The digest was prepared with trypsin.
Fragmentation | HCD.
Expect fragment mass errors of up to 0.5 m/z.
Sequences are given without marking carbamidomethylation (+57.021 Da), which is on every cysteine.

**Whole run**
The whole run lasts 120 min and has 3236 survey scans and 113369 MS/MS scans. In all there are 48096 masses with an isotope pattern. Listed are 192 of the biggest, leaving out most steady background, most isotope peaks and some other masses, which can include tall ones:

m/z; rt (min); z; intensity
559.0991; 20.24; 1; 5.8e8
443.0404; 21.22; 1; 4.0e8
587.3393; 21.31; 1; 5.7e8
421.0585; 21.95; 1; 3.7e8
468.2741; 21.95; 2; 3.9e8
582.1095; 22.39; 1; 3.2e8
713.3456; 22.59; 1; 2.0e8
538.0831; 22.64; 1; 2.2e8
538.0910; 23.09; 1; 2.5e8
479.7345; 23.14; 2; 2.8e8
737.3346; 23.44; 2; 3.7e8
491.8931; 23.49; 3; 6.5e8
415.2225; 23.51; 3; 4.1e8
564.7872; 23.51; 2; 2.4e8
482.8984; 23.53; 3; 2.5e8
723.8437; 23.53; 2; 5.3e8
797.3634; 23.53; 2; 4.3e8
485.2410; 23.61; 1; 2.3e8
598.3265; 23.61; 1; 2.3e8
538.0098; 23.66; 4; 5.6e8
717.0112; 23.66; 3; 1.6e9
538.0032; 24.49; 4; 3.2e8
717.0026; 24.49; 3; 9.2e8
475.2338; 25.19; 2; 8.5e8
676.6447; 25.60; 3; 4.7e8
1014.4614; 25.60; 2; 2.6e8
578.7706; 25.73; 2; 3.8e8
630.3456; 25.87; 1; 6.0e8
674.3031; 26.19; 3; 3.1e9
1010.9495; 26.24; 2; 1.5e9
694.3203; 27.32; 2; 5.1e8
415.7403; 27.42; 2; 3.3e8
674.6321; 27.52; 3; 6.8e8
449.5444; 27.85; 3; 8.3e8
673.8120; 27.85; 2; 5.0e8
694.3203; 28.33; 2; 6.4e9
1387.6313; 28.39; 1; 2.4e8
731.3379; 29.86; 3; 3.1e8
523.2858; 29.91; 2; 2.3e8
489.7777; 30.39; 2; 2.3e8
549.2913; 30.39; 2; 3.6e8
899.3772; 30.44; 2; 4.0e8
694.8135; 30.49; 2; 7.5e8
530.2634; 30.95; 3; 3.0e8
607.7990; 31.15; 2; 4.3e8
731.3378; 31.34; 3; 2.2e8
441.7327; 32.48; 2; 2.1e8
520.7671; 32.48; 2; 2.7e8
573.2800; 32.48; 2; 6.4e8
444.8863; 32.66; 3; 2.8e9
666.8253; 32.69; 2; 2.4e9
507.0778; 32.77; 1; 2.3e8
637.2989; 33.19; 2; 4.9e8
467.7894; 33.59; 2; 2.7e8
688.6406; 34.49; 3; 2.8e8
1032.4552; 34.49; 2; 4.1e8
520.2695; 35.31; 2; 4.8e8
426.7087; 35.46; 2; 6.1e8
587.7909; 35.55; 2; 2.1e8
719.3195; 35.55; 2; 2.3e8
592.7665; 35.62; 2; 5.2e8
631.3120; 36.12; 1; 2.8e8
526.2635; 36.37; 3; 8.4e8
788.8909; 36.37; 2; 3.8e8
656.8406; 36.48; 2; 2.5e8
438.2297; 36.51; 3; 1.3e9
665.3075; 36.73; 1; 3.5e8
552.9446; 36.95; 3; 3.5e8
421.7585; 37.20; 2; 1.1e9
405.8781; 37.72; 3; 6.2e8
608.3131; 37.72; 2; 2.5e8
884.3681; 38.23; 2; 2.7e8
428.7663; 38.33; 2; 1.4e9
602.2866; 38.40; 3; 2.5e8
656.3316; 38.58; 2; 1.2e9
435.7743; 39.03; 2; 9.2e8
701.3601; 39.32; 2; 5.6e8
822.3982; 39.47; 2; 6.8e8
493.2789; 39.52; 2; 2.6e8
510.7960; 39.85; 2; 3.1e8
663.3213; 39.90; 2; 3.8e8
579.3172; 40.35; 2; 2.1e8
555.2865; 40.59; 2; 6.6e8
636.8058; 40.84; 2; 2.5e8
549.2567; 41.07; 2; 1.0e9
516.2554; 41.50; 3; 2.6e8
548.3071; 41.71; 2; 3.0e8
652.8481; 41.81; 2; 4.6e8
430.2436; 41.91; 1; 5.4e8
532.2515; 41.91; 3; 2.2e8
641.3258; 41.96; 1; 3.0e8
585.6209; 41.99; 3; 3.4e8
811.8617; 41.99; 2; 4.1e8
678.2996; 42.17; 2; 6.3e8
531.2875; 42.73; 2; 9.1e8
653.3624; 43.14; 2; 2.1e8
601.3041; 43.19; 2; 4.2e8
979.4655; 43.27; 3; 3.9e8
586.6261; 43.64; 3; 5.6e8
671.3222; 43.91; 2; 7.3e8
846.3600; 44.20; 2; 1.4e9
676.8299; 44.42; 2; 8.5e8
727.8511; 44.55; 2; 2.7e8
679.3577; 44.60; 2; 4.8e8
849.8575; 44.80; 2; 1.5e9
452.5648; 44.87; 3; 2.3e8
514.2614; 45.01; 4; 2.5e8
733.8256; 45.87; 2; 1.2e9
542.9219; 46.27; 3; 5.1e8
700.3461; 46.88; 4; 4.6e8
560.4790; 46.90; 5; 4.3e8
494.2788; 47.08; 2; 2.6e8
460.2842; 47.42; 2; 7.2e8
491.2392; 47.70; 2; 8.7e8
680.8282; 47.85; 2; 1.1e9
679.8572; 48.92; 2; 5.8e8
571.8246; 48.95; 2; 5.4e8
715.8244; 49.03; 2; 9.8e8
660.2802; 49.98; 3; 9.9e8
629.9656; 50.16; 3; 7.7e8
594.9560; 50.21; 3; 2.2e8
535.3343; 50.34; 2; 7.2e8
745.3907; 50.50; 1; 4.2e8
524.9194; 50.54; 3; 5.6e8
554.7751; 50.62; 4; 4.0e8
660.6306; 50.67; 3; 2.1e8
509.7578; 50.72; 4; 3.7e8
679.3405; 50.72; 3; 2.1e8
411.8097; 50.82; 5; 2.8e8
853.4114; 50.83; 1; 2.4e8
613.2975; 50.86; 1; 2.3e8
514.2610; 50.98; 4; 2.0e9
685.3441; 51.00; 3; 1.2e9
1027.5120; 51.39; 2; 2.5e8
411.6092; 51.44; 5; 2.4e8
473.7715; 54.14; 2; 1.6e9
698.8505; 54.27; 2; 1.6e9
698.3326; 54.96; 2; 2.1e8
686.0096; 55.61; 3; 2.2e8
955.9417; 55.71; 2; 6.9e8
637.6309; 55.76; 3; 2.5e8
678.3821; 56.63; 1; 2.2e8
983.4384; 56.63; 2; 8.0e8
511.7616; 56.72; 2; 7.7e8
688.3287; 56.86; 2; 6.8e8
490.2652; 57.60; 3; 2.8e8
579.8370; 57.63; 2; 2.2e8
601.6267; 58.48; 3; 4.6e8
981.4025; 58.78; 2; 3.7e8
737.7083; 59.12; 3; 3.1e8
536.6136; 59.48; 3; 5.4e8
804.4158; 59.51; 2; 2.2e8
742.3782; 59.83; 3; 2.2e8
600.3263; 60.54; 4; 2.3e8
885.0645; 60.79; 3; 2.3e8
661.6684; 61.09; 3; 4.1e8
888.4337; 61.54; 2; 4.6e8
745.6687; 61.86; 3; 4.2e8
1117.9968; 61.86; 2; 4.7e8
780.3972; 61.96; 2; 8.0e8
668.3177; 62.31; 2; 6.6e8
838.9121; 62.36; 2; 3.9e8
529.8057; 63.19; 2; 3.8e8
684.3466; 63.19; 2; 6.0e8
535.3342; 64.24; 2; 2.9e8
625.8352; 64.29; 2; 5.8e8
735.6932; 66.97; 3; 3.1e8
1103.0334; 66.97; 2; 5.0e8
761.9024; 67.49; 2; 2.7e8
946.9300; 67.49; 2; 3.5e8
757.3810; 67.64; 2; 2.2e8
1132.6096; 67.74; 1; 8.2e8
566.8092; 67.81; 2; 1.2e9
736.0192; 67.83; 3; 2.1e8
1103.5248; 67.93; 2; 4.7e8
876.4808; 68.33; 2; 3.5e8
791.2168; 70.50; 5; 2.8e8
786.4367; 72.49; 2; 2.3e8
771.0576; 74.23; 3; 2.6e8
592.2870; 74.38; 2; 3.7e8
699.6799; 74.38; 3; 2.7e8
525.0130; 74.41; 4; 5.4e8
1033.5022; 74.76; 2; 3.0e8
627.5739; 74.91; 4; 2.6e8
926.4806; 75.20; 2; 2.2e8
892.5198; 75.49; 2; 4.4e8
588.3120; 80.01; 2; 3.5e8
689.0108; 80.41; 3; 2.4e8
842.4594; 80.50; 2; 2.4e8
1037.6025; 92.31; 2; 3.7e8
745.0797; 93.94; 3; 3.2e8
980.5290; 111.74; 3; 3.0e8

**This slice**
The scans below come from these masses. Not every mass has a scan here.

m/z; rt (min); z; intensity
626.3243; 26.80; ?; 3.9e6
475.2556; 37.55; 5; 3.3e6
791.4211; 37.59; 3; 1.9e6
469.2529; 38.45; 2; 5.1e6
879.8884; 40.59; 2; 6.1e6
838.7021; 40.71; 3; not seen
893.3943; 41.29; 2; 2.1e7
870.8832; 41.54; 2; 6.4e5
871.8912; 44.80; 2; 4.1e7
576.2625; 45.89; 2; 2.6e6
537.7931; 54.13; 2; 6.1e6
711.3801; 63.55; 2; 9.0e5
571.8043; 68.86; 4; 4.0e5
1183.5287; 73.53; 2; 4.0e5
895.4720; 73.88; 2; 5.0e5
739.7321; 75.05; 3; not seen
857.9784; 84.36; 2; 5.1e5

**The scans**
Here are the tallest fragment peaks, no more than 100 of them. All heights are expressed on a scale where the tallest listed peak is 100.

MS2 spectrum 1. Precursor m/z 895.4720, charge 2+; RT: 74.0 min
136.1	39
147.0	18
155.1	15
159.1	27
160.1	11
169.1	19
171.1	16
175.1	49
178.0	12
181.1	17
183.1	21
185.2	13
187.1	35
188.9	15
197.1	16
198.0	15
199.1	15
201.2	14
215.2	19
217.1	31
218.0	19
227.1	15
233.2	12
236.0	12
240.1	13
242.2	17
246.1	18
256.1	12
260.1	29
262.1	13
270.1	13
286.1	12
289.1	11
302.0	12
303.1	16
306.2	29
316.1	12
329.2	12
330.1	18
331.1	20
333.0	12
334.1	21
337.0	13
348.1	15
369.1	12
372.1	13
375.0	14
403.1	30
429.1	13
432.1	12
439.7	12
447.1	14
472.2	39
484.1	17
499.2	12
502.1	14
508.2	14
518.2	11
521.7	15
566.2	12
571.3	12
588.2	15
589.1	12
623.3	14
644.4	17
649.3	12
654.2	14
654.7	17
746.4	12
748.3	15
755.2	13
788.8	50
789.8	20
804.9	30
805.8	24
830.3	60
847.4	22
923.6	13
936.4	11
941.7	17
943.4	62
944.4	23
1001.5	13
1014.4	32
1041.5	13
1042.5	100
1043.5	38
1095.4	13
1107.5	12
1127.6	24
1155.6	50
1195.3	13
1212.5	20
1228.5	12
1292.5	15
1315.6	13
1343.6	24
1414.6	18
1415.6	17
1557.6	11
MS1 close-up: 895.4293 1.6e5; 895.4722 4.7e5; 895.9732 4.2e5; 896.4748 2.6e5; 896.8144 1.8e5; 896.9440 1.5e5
Interpreted peaks:
y2 233.2
y3 348.1
y4 447.1
y7 748.3
y8 847.4
b1 175.1
b3 403.1
b4 502.1
b7 830.3
b8 943.4
b8 2+ 472.2
b9 1042.5
b10 1155.6
b2-H2O 270.1
b4-H2O 484.1
a1 147.0
a2 260.1
a3 375.0
b8 iso1 944.4
b9 iso1 1043.5
Suggested sequence: (carb)-MLDVRGDIVLTSVDTL, probability 90%

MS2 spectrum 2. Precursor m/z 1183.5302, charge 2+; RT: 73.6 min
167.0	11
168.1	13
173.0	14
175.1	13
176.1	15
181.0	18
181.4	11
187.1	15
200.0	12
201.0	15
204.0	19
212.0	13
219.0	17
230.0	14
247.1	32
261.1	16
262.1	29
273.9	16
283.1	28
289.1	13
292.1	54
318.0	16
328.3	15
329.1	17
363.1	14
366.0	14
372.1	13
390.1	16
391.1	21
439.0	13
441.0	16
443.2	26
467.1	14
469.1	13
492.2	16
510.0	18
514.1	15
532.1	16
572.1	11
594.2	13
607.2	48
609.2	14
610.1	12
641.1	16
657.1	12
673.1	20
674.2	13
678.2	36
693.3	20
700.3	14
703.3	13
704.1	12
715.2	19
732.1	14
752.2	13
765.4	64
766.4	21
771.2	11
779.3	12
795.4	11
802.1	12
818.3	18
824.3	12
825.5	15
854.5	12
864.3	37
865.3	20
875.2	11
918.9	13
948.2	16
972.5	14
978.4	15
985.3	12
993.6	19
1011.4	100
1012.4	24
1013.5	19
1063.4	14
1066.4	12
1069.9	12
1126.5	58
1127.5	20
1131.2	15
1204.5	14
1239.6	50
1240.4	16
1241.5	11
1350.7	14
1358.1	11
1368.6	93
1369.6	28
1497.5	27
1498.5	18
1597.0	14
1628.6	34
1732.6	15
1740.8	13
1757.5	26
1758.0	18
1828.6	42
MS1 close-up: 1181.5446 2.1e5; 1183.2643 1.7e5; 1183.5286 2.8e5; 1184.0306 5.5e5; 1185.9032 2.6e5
Interpreted peaks:
y1 175.1
y2 262.1
y3 391.1
y5 607.2
y6 678.2
y7 765.4
y8 864.3
y9 1011.4
y10 1126.5
y11 1239.6
y12 1368.6
y13 1497.5
y14 1628.6
y15 1757.5
y16 1828.6
b2 247.1
b5 609.2
a2 219.0
y7 iso1 766.4
y8 iso1 865.3
y9 iso1 1012.4
y12 iso1 1369.6
y13 iso1 1498.5
Suggested sequence: VFYQAEMEELDFVSASEESR, probability 99%

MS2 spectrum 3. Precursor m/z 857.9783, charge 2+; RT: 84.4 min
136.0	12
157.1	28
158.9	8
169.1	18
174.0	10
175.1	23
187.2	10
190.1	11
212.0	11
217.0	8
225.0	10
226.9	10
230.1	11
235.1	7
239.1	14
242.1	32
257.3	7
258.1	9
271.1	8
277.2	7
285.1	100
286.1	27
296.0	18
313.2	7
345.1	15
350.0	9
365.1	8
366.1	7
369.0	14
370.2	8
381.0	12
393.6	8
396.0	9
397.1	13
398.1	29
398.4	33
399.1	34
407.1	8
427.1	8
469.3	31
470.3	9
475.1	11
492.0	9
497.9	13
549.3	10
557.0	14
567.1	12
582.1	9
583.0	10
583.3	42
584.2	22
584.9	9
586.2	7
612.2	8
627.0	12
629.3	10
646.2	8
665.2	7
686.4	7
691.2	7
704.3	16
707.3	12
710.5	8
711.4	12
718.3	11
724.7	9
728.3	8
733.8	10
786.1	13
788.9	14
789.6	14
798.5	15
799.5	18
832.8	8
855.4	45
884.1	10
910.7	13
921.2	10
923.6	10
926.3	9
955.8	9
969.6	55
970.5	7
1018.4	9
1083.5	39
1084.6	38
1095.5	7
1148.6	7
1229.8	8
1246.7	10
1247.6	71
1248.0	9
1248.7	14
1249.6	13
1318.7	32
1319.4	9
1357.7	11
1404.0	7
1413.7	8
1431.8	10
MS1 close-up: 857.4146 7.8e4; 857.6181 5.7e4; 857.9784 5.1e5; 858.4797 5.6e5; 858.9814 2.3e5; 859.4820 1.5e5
Interpreted peaks:
y1 175.1
y5 583.3
y6 711.4
y7 798.5
y8 855.4
y10 1083.5
y11 1246.7
b1 157.1
b2 285.1
b3 398.4
b4 469.3
y2-NH3 271.1
y13-NH3 1413.7
imm Y 136.0
b4 iso1 470.3
Suggested sequence: (carb)-LQLAYDLGSQPVVLR, probability 85%; or something else, probability 15%

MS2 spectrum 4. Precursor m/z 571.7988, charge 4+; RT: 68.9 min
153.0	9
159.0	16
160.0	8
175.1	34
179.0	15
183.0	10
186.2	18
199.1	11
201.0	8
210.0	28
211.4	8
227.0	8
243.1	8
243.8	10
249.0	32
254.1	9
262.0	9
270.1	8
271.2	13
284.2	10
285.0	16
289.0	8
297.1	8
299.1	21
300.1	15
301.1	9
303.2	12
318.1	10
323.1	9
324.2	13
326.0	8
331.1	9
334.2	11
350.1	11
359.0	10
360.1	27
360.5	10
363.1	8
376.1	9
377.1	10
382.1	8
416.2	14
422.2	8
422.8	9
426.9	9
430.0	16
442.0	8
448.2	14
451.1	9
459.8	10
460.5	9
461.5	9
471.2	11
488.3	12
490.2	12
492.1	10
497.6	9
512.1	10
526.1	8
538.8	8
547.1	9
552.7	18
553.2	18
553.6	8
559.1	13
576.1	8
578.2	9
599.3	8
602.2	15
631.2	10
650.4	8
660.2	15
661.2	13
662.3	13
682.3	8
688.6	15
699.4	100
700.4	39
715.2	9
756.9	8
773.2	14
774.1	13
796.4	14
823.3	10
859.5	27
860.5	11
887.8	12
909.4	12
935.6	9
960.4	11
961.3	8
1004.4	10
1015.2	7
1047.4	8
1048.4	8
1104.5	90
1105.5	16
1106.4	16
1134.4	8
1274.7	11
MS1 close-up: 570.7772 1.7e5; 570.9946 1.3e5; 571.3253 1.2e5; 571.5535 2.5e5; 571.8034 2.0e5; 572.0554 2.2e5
Interpreted peaks:
y1 175.1
y2 303.2
y3 416.2
y5 699.4
y6 859.5
y7 960.4
y8 1047.4
y9 1104.5
y9 2+ 552.7
y11 1274.7
b3 334.2
b5-NH3 631.2
a2 249.0
imm W 159.0
y5 iso1 700.4
y6 iso1 860.5
y7 iso1 961.3
y9 iso1 1105.5
Suggested sequence: IYGKWFN(deam)VAVGSTCPWLKR picked at isotope +1, probability 90%

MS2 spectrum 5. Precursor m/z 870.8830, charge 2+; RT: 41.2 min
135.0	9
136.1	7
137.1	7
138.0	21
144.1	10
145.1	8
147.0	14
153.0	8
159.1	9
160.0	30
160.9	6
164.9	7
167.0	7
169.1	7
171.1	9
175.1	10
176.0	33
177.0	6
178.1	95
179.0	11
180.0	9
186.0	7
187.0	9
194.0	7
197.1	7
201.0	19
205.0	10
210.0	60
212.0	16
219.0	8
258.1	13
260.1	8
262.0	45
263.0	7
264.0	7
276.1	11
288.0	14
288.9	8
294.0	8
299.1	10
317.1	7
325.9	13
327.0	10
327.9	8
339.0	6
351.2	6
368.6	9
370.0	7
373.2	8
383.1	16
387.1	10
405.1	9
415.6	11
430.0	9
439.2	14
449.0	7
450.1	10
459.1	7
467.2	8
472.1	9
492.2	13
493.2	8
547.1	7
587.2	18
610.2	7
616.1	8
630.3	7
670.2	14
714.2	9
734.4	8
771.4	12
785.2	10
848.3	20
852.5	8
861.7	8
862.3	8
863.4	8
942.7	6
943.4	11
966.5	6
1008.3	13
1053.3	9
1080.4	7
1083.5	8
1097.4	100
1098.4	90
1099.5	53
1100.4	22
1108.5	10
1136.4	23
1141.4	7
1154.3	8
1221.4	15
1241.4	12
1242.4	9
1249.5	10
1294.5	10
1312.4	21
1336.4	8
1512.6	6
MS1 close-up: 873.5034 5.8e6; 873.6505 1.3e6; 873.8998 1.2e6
Interpreted peaks:
y1 147.0
y2 276.1
y3 405.1
y4 492.2
y8 1053.3
y9 1154.3
y10 1241.4
y11 1312.4
b6 587.2
b8 848.3
b9 1008.3
b10 1136.4
b11 1249.5
b12 1336.4
y2-H2O 258.1
y3-H2O 387.1
b7-H2O 670.2
a2 219.0
a3 288.0
a5 472.1
a11 1221.4
precursor-H2O 2+ 861.7
y10 iso1 1242.4
Suggested sequence: M(ox)VS(-h2o)IASTCCQLSEEK, probability 70%; or something else, probability 30%

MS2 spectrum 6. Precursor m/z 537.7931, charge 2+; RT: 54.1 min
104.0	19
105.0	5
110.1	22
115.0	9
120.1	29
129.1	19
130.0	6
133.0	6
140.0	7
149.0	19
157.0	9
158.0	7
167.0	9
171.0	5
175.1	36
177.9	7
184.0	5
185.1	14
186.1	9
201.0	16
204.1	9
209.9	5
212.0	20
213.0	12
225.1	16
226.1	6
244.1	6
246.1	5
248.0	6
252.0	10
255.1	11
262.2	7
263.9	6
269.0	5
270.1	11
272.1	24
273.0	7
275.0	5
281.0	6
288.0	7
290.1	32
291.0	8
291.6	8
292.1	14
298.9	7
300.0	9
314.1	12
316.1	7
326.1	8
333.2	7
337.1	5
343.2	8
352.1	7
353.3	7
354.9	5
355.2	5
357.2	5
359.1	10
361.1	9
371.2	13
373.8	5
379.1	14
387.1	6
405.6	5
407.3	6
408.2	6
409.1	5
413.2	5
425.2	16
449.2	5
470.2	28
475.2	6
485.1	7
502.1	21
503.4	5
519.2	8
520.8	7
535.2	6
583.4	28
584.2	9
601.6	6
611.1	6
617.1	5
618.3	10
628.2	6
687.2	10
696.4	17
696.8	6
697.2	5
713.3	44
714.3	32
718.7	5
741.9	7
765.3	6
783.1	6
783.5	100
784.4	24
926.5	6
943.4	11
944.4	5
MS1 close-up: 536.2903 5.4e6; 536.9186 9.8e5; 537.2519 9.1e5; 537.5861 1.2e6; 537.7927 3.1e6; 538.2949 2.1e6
Interpreted peaks:
y1 175.1
y2 272.1
y3 371.2
y4 470.2
y5 583.4
y6 696.4
y7 783.5
y8 943.4
b2 292.1
b3 379.1
y1-H2O 157.0
y2-NH3 255.1
y3-H2O 353.3
y8-NH3 926.5
b3-H2O 361.1
y5 iso1 584.2
y7 iso1 784.4
y8 iso1 944.4
Suggested sequence: MCSLIVVPR, probability 99%

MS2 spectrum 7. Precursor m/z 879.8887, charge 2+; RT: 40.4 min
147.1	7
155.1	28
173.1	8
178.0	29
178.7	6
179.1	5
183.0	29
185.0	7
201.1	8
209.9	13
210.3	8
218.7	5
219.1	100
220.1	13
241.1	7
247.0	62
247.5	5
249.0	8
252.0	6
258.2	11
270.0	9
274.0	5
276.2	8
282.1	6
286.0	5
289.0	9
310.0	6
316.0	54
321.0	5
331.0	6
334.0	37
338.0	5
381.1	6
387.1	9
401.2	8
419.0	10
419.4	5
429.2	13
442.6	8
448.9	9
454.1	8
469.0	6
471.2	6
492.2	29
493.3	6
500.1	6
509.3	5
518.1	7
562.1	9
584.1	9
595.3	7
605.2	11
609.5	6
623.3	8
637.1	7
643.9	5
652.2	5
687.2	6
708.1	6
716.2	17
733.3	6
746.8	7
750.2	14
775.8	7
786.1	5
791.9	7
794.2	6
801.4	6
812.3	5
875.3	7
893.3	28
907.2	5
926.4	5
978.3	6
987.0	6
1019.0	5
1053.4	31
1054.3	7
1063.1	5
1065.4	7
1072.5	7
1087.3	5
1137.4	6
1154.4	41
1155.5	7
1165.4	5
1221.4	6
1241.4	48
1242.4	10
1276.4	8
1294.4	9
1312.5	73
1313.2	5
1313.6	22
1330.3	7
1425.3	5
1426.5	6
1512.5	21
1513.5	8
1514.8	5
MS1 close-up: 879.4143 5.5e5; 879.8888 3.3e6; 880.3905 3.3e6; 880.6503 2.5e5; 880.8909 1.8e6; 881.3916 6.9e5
Interpreted peaks:
y1 147.1
y2 276.2
y4 492.2
y6 733.3
y7 893.3
y8 1053.4
y9 1154.4
y10 1241.4
y11 1312.5
y13 1512.5
b2 247.0
b3 334.0
b5 518.1
y2-H2O 258.2
y3-H2O 387.1
y6-NH3 716.2
y7-H2O 875.3
y11-H2O 1294.4
b3-H2O 316.0
b4-H2O 429.2
b5-H2O 500.1
a2 219.1
a4 419.0
y5 or b6 605.2
y4 iso1 493.3
y8 iso1 1054.3
y9 iso1 1155.5
y10 iso1 1242.4
y13 iso1 1513.5
Suggested sequence: M(ox)VSIASTCCQLSEEK, probability 99%

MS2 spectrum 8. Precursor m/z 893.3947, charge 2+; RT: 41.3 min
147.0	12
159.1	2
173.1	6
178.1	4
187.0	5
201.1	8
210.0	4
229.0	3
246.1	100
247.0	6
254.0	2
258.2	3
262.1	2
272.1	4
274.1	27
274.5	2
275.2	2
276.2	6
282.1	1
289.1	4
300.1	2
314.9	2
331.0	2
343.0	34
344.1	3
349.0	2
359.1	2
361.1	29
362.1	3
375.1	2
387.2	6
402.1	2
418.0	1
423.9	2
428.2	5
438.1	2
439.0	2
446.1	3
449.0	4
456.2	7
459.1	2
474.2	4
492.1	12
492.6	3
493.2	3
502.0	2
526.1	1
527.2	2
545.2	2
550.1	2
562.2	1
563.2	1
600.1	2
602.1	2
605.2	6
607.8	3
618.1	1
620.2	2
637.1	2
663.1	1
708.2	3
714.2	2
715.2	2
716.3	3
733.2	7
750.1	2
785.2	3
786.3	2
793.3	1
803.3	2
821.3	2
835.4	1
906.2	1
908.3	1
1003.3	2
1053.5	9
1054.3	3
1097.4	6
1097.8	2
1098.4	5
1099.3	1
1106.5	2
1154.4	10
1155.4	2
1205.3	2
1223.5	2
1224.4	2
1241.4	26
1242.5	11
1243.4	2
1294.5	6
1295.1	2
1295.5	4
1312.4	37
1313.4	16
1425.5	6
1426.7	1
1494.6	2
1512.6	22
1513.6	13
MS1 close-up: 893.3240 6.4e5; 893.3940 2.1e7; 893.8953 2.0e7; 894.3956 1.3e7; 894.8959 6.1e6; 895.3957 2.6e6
Compared with scan 7, the neutral mass is about 27.01 Da heavier. Shared peaks include that scan's y1, y2, y4, y9, y10, y11 and y13. Shifted by that mass: scan 7's b2 to 274.1, b3 to 361.1, b5 to 545.2.
Interpreted peaks:
y1 147.0
y2 276.2
y4 492.1
y5 605.2
y9 1154.4
y10 1241.4
y11 1312.4
y12 1425.5
y13 1512.6
b2 274.1
b3 361.1
b5 545.2
y3-H2O 387.2
y10-H2O 1223.5
y10-NH3 1224.4
y13-H2O 1494.6
b3-H2O 343.0
b4-H2O 456.2
a2 246.1
a4 446.1
y8 or b9 1053.5
b3 iso1 362.1
y9 iso1 1155.4
y10 iso1 1242.5
y11 iso1 1313.4
y12 iso1 1426.7
y13 iso1 1513.6
Suggested sequence: (carb)-MVSIASTCCQLSEEK, probability 80%; or something else, probability 20%

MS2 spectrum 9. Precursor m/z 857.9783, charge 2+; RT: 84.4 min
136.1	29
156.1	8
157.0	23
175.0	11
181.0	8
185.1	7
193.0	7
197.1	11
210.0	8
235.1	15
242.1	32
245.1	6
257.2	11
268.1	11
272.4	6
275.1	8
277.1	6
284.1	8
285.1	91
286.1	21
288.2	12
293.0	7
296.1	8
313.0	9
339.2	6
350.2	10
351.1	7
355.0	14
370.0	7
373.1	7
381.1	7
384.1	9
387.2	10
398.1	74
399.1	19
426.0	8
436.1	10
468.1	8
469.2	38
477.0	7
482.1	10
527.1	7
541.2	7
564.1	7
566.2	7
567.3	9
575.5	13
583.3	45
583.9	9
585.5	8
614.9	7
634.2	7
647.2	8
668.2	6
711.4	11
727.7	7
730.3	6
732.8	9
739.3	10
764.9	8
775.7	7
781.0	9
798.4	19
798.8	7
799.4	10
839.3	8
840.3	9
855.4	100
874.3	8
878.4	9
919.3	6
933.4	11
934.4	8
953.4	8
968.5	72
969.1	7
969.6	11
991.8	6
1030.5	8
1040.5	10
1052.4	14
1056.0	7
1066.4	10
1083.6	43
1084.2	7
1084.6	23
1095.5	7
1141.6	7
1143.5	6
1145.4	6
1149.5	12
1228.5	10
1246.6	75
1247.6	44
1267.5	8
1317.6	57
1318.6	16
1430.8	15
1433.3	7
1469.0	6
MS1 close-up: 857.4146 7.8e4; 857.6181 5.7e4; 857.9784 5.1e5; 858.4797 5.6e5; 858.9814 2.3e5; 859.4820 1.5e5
The same precursor as scan 3 and at about the same time. Shared peaks include that scan's b4, y1, y5, y6, y7, y8, y10 and y11.
Interpreted peaks:
y1 175.0
y2 288.2
y3 387.2
y5 583.3
y6 711.4
y7 798.4
y8 855.4
y9 968.5
y10 1083.6
y11 1246.6
y12 1317.6
y13 1430.8
b1 157.0
b2 285.1
b3 398.1
b4 469.2
y5-NH3 566.2
b2-NH3 268.1
b3-NH3 381.1
b6-NH3 730.3
a2 257.2
imm Y 136.1
b3 iso1 399.1
y11 iso1 1247.6
y12 iso1 1318.6
Suggested sequence: (carb)-LQLAYDLGSQPVVLR, probability 85%; or something else, probability 15%

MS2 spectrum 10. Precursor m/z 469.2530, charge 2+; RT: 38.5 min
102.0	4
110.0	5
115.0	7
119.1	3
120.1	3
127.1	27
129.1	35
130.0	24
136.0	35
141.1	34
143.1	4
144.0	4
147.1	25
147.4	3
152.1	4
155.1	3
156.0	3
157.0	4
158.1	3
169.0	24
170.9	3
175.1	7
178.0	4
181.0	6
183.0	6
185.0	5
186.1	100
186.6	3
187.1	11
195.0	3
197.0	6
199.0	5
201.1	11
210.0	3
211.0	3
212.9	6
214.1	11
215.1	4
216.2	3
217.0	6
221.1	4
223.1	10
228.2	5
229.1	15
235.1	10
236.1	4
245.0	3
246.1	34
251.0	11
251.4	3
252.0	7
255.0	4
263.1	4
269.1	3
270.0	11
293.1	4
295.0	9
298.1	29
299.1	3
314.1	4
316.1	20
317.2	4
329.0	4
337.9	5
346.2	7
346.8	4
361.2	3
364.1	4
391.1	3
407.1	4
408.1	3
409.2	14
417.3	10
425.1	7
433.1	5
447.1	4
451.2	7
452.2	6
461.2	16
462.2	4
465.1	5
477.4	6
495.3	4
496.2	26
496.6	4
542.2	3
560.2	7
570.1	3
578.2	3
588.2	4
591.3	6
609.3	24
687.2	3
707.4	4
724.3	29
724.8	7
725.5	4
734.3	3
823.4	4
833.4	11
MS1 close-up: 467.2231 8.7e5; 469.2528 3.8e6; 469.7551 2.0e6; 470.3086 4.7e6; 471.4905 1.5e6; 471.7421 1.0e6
Interpreted peaks:
y1 147.1
y2 246.1
y3 409.2
y4 496.2
y5 609.3
y6 724.3
y7 823.4
b2 214.1
b3 329.0
y1-H2O 129.1
y2-NH3 229.1
y5-H2O 591.3
b2-NH3 197.0
a2 186.1
precursor-NH3 2+ 461.2
imm Y 136.0
Suggested sequence: NVDLSYVK, probability 99%

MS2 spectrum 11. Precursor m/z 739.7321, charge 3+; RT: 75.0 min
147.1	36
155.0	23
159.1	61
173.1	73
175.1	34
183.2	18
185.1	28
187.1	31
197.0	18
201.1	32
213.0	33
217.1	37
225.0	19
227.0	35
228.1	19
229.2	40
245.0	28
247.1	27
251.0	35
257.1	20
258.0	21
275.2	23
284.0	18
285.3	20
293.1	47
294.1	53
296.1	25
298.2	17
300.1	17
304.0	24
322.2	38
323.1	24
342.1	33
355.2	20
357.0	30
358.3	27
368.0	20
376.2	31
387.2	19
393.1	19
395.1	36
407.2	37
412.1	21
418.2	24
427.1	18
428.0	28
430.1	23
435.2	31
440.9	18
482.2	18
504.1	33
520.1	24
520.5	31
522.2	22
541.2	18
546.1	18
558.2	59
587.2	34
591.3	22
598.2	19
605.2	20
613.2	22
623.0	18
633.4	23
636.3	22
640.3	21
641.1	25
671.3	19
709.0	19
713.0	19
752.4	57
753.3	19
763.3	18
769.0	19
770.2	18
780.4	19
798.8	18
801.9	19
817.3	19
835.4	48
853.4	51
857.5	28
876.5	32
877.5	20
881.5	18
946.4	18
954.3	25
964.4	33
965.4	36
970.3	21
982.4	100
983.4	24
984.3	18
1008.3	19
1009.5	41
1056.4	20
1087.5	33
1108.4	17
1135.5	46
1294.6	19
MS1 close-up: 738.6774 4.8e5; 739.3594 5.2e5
Interpreted peaks:
y1 147.1
y2 294.1
y3 407.2
y4 520.5
y5 633.4
y7 876.5
y10 1135.5
b2 251.0
b3 322.2
b4 435.2
b5 522.2
b7 752.4
b8 853.4
b9 982.4
b10 2+ 541.2
b13 2+ 671.3
b8-H2O 835.4
b9-H2O 964.4
b7 iso1 753.3
y7 iso1 877.5
Suggested sequence: HLALSTETEVSTAQDILLFK picked at isotope +1, probability 99%

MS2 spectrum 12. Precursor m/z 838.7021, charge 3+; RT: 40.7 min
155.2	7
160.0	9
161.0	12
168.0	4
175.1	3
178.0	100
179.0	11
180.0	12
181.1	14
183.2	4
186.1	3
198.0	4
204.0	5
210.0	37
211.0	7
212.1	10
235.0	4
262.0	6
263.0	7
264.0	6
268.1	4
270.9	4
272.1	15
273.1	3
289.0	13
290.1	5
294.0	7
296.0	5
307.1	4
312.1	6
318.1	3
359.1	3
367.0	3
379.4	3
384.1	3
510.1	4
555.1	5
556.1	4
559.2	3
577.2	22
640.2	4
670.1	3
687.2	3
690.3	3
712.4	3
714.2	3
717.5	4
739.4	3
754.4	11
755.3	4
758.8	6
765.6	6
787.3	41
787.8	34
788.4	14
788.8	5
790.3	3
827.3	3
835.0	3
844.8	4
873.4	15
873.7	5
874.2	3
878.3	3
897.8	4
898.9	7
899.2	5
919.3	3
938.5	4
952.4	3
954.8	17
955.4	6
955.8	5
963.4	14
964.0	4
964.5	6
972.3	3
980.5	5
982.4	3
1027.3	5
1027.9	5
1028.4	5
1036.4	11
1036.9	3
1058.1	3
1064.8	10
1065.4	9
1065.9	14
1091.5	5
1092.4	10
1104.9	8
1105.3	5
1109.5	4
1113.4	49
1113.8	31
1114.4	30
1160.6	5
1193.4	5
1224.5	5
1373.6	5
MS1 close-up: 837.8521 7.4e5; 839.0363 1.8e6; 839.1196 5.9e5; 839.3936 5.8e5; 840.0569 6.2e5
Interpreted peaks:
y1 175.1
y2 272.1
y6 754.4
y13 2+ 787.3
y14 2+ 844.8
y15 2+ 873.4
y16 2+ 954.8
y17 2+ 1036.4
y18 2+ 1064.8
y19 2+ 1113.4
b2 289.0
y8-NH3 963.4
y6 iso1 755.3
Suggested sequence: CQPGYYGDGFQCTPEPTQRPR, probability 99%

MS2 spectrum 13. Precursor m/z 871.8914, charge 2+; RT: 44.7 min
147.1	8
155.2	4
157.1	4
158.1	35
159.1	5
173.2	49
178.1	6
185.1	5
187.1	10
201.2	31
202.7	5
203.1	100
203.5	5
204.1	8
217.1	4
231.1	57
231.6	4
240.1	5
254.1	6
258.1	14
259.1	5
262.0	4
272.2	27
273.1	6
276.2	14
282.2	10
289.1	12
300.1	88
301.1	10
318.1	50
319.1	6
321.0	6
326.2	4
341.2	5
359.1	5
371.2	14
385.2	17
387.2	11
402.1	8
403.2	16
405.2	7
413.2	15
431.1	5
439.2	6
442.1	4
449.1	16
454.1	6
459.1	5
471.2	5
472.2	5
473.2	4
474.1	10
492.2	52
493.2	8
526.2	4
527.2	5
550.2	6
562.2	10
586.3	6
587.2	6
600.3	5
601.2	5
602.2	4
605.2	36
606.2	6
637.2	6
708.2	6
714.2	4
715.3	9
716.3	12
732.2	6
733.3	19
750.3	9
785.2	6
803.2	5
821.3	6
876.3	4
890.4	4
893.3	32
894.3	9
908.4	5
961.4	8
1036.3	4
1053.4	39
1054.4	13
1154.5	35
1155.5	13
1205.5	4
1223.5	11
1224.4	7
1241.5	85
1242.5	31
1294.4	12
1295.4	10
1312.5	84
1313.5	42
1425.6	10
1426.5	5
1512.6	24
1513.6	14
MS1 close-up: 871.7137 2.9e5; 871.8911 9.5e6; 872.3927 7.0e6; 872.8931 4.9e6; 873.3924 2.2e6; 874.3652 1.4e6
Against scan 7, the neutral mass is about 15.99 Da lighter. Shared peaks include scan 7's y4, y6, y7, y8, y9, y10, y11 and y13. Moved by the same mass: scan 7's b2 to 231.1, b3 to 318.1.
Interpreted peaks:
y1 147.1
y2 276.2
y3 405.2
y4 492.2
y5 605.2
y6 733.3
y7 893.3
y8 1053.4
y8 2+ 527.2
y9 1154.5
y10 1241.5
y11 1312.5
y12 1425.6
y13 1512.6
b2 231.1
b3 318.1
b4 431.1
y2-H2O 258.1
y3-H2O 387.2
y5-H2O 587.2
y6-H2O 715.3
y6-NH3 716.3
y7-NH3 876.3
y8-NH3 1036.3
y10-H2O 1223.5
y11-H2O 1294.4
b3-H2O 300.1
b4-H2O 413.2
a2 203.1
a4 403.2
y4-H2O or a5 474.1
y4 iso1 493.2
y5 iso1 606.2
y7 iso1 894.3
y8 iso1 1054.4
y9 iso1 1155.5
y10 iso1 1242.5
y11-H2O iso1 1295.4
y11 iso1 1313.5
y12 iso1 1426.5
y13 iso1 1513.6
Suggested sequence: MVSIASTCCQLSEEK, probability 99%

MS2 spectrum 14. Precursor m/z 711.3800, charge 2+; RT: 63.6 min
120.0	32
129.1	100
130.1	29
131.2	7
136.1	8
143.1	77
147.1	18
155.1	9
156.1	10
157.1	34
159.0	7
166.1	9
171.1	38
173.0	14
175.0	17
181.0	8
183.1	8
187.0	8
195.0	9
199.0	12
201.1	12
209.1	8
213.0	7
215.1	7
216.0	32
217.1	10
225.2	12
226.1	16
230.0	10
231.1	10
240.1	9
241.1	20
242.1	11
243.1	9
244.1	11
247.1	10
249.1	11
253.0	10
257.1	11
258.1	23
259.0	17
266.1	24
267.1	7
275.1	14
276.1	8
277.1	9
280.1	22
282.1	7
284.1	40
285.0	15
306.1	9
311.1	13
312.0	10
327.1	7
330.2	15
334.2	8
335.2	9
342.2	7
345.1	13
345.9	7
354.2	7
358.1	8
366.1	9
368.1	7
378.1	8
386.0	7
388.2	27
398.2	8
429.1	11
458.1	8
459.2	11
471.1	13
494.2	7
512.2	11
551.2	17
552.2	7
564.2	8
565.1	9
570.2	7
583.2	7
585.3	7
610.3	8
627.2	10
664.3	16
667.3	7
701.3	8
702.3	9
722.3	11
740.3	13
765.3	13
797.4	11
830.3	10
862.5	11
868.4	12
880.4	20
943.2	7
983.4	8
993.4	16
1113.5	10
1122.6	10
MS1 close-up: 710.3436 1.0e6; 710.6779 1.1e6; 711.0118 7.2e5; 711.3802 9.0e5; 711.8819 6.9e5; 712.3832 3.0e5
Interpreted peaks:
y1 147.1
y2 275.1
y3 388.2
y4 551.2
y5 664.3
y6 765.3
y7 880.4
y8 993.4
y9 1122.6
b2 171.1
b4 429.1
y1-H2O 129.1
y2-H2O 257.1
y2-NH3 258.1
b3-H2O 282.1
b7-H2O 740.3
a2 143.1
precursor-H2O 2+ 702.3
imm Y 136.1
y4 iso1 552.2
Suggested sequence: GLEELDTLYLQK, probability 99%

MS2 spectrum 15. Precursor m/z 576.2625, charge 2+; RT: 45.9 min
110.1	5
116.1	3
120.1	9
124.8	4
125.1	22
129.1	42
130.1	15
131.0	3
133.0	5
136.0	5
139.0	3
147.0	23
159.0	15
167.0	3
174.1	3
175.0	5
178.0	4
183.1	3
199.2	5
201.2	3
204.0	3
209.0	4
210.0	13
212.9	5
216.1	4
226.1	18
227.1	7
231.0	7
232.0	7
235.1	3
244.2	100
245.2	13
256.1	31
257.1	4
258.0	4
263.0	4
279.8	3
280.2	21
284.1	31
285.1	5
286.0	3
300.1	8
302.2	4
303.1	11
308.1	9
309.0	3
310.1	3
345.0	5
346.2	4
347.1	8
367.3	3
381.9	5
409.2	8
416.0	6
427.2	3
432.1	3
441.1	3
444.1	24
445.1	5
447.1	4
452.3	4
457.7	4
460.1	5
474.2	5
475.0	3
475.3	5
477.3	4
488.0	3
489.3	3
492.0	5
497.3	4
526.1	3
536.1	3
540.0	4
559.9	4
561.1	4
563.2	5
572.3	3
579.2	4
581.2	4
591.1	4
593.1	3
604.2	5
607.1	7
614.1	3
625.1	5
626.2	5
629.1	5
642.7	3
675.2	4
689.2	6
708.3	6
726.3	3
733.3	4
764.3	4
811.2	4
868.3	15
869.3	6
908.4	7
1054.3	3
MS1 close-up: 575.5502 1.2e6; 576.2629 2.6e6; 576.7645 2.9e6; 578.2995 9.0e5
Interpreted peaks:
y1 147.0
y2 244.2
y4 460.1
y6 708.3
y7 868.3
y8 1054.3
b2 284.1
b3 444.1
b4 591.1
b7 908.4
y1-H2O 129.1
y2-H2O 226.1
a2 256.1
imm F 120.1
imm W 159.0
b3 iso1 445.1
y7 iso1 869.3
Suggested sequence: PWCFTTDPK, probability 99%

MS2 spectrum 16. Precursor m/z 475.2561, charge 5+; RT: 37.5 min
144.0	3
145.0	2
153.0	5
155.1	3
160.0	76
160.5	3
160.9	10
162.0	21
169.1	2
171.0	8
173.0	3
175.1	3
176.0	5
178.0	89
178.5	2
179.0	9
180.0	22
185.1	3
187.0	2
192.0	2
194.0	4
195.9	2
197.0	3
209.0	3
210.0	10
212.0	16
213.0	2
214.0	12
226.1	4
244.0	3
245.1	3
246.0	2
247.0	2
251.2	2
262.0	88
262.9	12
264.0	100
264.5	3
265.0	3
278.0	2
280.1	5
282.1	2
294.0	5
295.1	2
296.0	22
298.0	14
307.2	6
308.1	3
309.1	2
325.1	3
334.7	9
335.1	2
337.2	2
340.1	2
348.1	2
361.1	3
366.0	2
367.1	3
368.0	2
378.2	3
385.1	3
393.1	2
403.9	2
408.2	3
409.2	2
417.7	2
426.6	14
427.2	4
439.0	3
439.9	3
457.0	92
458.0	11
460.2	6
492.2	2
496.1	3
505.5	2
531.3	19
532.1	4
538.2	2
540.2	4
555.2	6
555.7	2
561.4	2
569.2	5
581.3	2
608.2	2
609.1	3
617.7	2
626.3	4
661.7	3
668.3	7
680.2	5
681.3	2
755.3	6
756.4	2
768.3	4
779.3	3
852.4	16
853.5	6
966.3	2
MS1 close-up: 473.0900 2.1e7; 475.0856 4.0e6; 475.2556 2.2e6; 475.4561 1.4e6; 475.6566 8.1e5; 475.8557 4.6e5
Interpreted peaks:
y1 175.1
y2 262.0
y3 361.1
y4 460.2
y5 531.3
y6 668.3
y6 2+ 334.7
y7 755.3
y8 852.4
y8 2+ 426.6
b2 226.1
b3 325.1
b4 2+ 214.0
b5 555.2
b12 2+ 661.7
b2-NH3 209.0
b3-H2O 307.2
b4-H2O 408.2
y5 iso1 532.1
y7 iso1 756.4
y8 iso1 853.5
Suggested sequence: KPVTEAQSCHLAVVPSHAVVSR, probability 99%

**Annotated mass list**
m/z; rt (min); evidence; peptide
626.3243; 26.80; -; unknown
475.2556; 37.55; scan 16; KPVTEAQSCHLAVVPSHAVVSR
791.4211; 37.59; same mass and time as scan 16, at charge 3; KPVTEAQSCHLAVVPSHAVVSR
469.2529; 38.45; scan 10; NVDLSYVK
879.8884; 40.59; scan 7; M(ox)VSIASTCCQLSEEK
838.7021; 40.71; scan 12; CQPGYYGDGFQCTPEPTQRPR
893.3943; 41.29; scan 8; (carb)-MVSIASTCCQLSEEK (uncertain)
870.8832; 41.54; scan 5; M(ox)VS(-h2o)IASTCCQLSEEK (uncertain)
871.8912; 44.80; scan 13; MVSIASTCCQLSEEK
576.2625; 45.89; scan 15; PWCFTTDPK
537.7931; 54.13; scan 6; MCSLIVVPR
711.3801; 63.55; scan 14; GLEELDTLYLQK
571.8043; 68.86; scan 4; IYGKWFN(deam)VAVGSTCPWLKR picked at isotope +1
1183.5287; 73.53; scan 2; VFYQAEMEELDFVSASEESR
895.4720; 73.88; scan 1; (carb)-MLDVRGDIVLTSVDTL
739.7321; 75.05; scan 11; HLALSTETEVSTAQDILLFK picked at isotope +1
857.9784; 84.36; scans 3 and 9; (carb)-LQLAYDLGSQPVVLR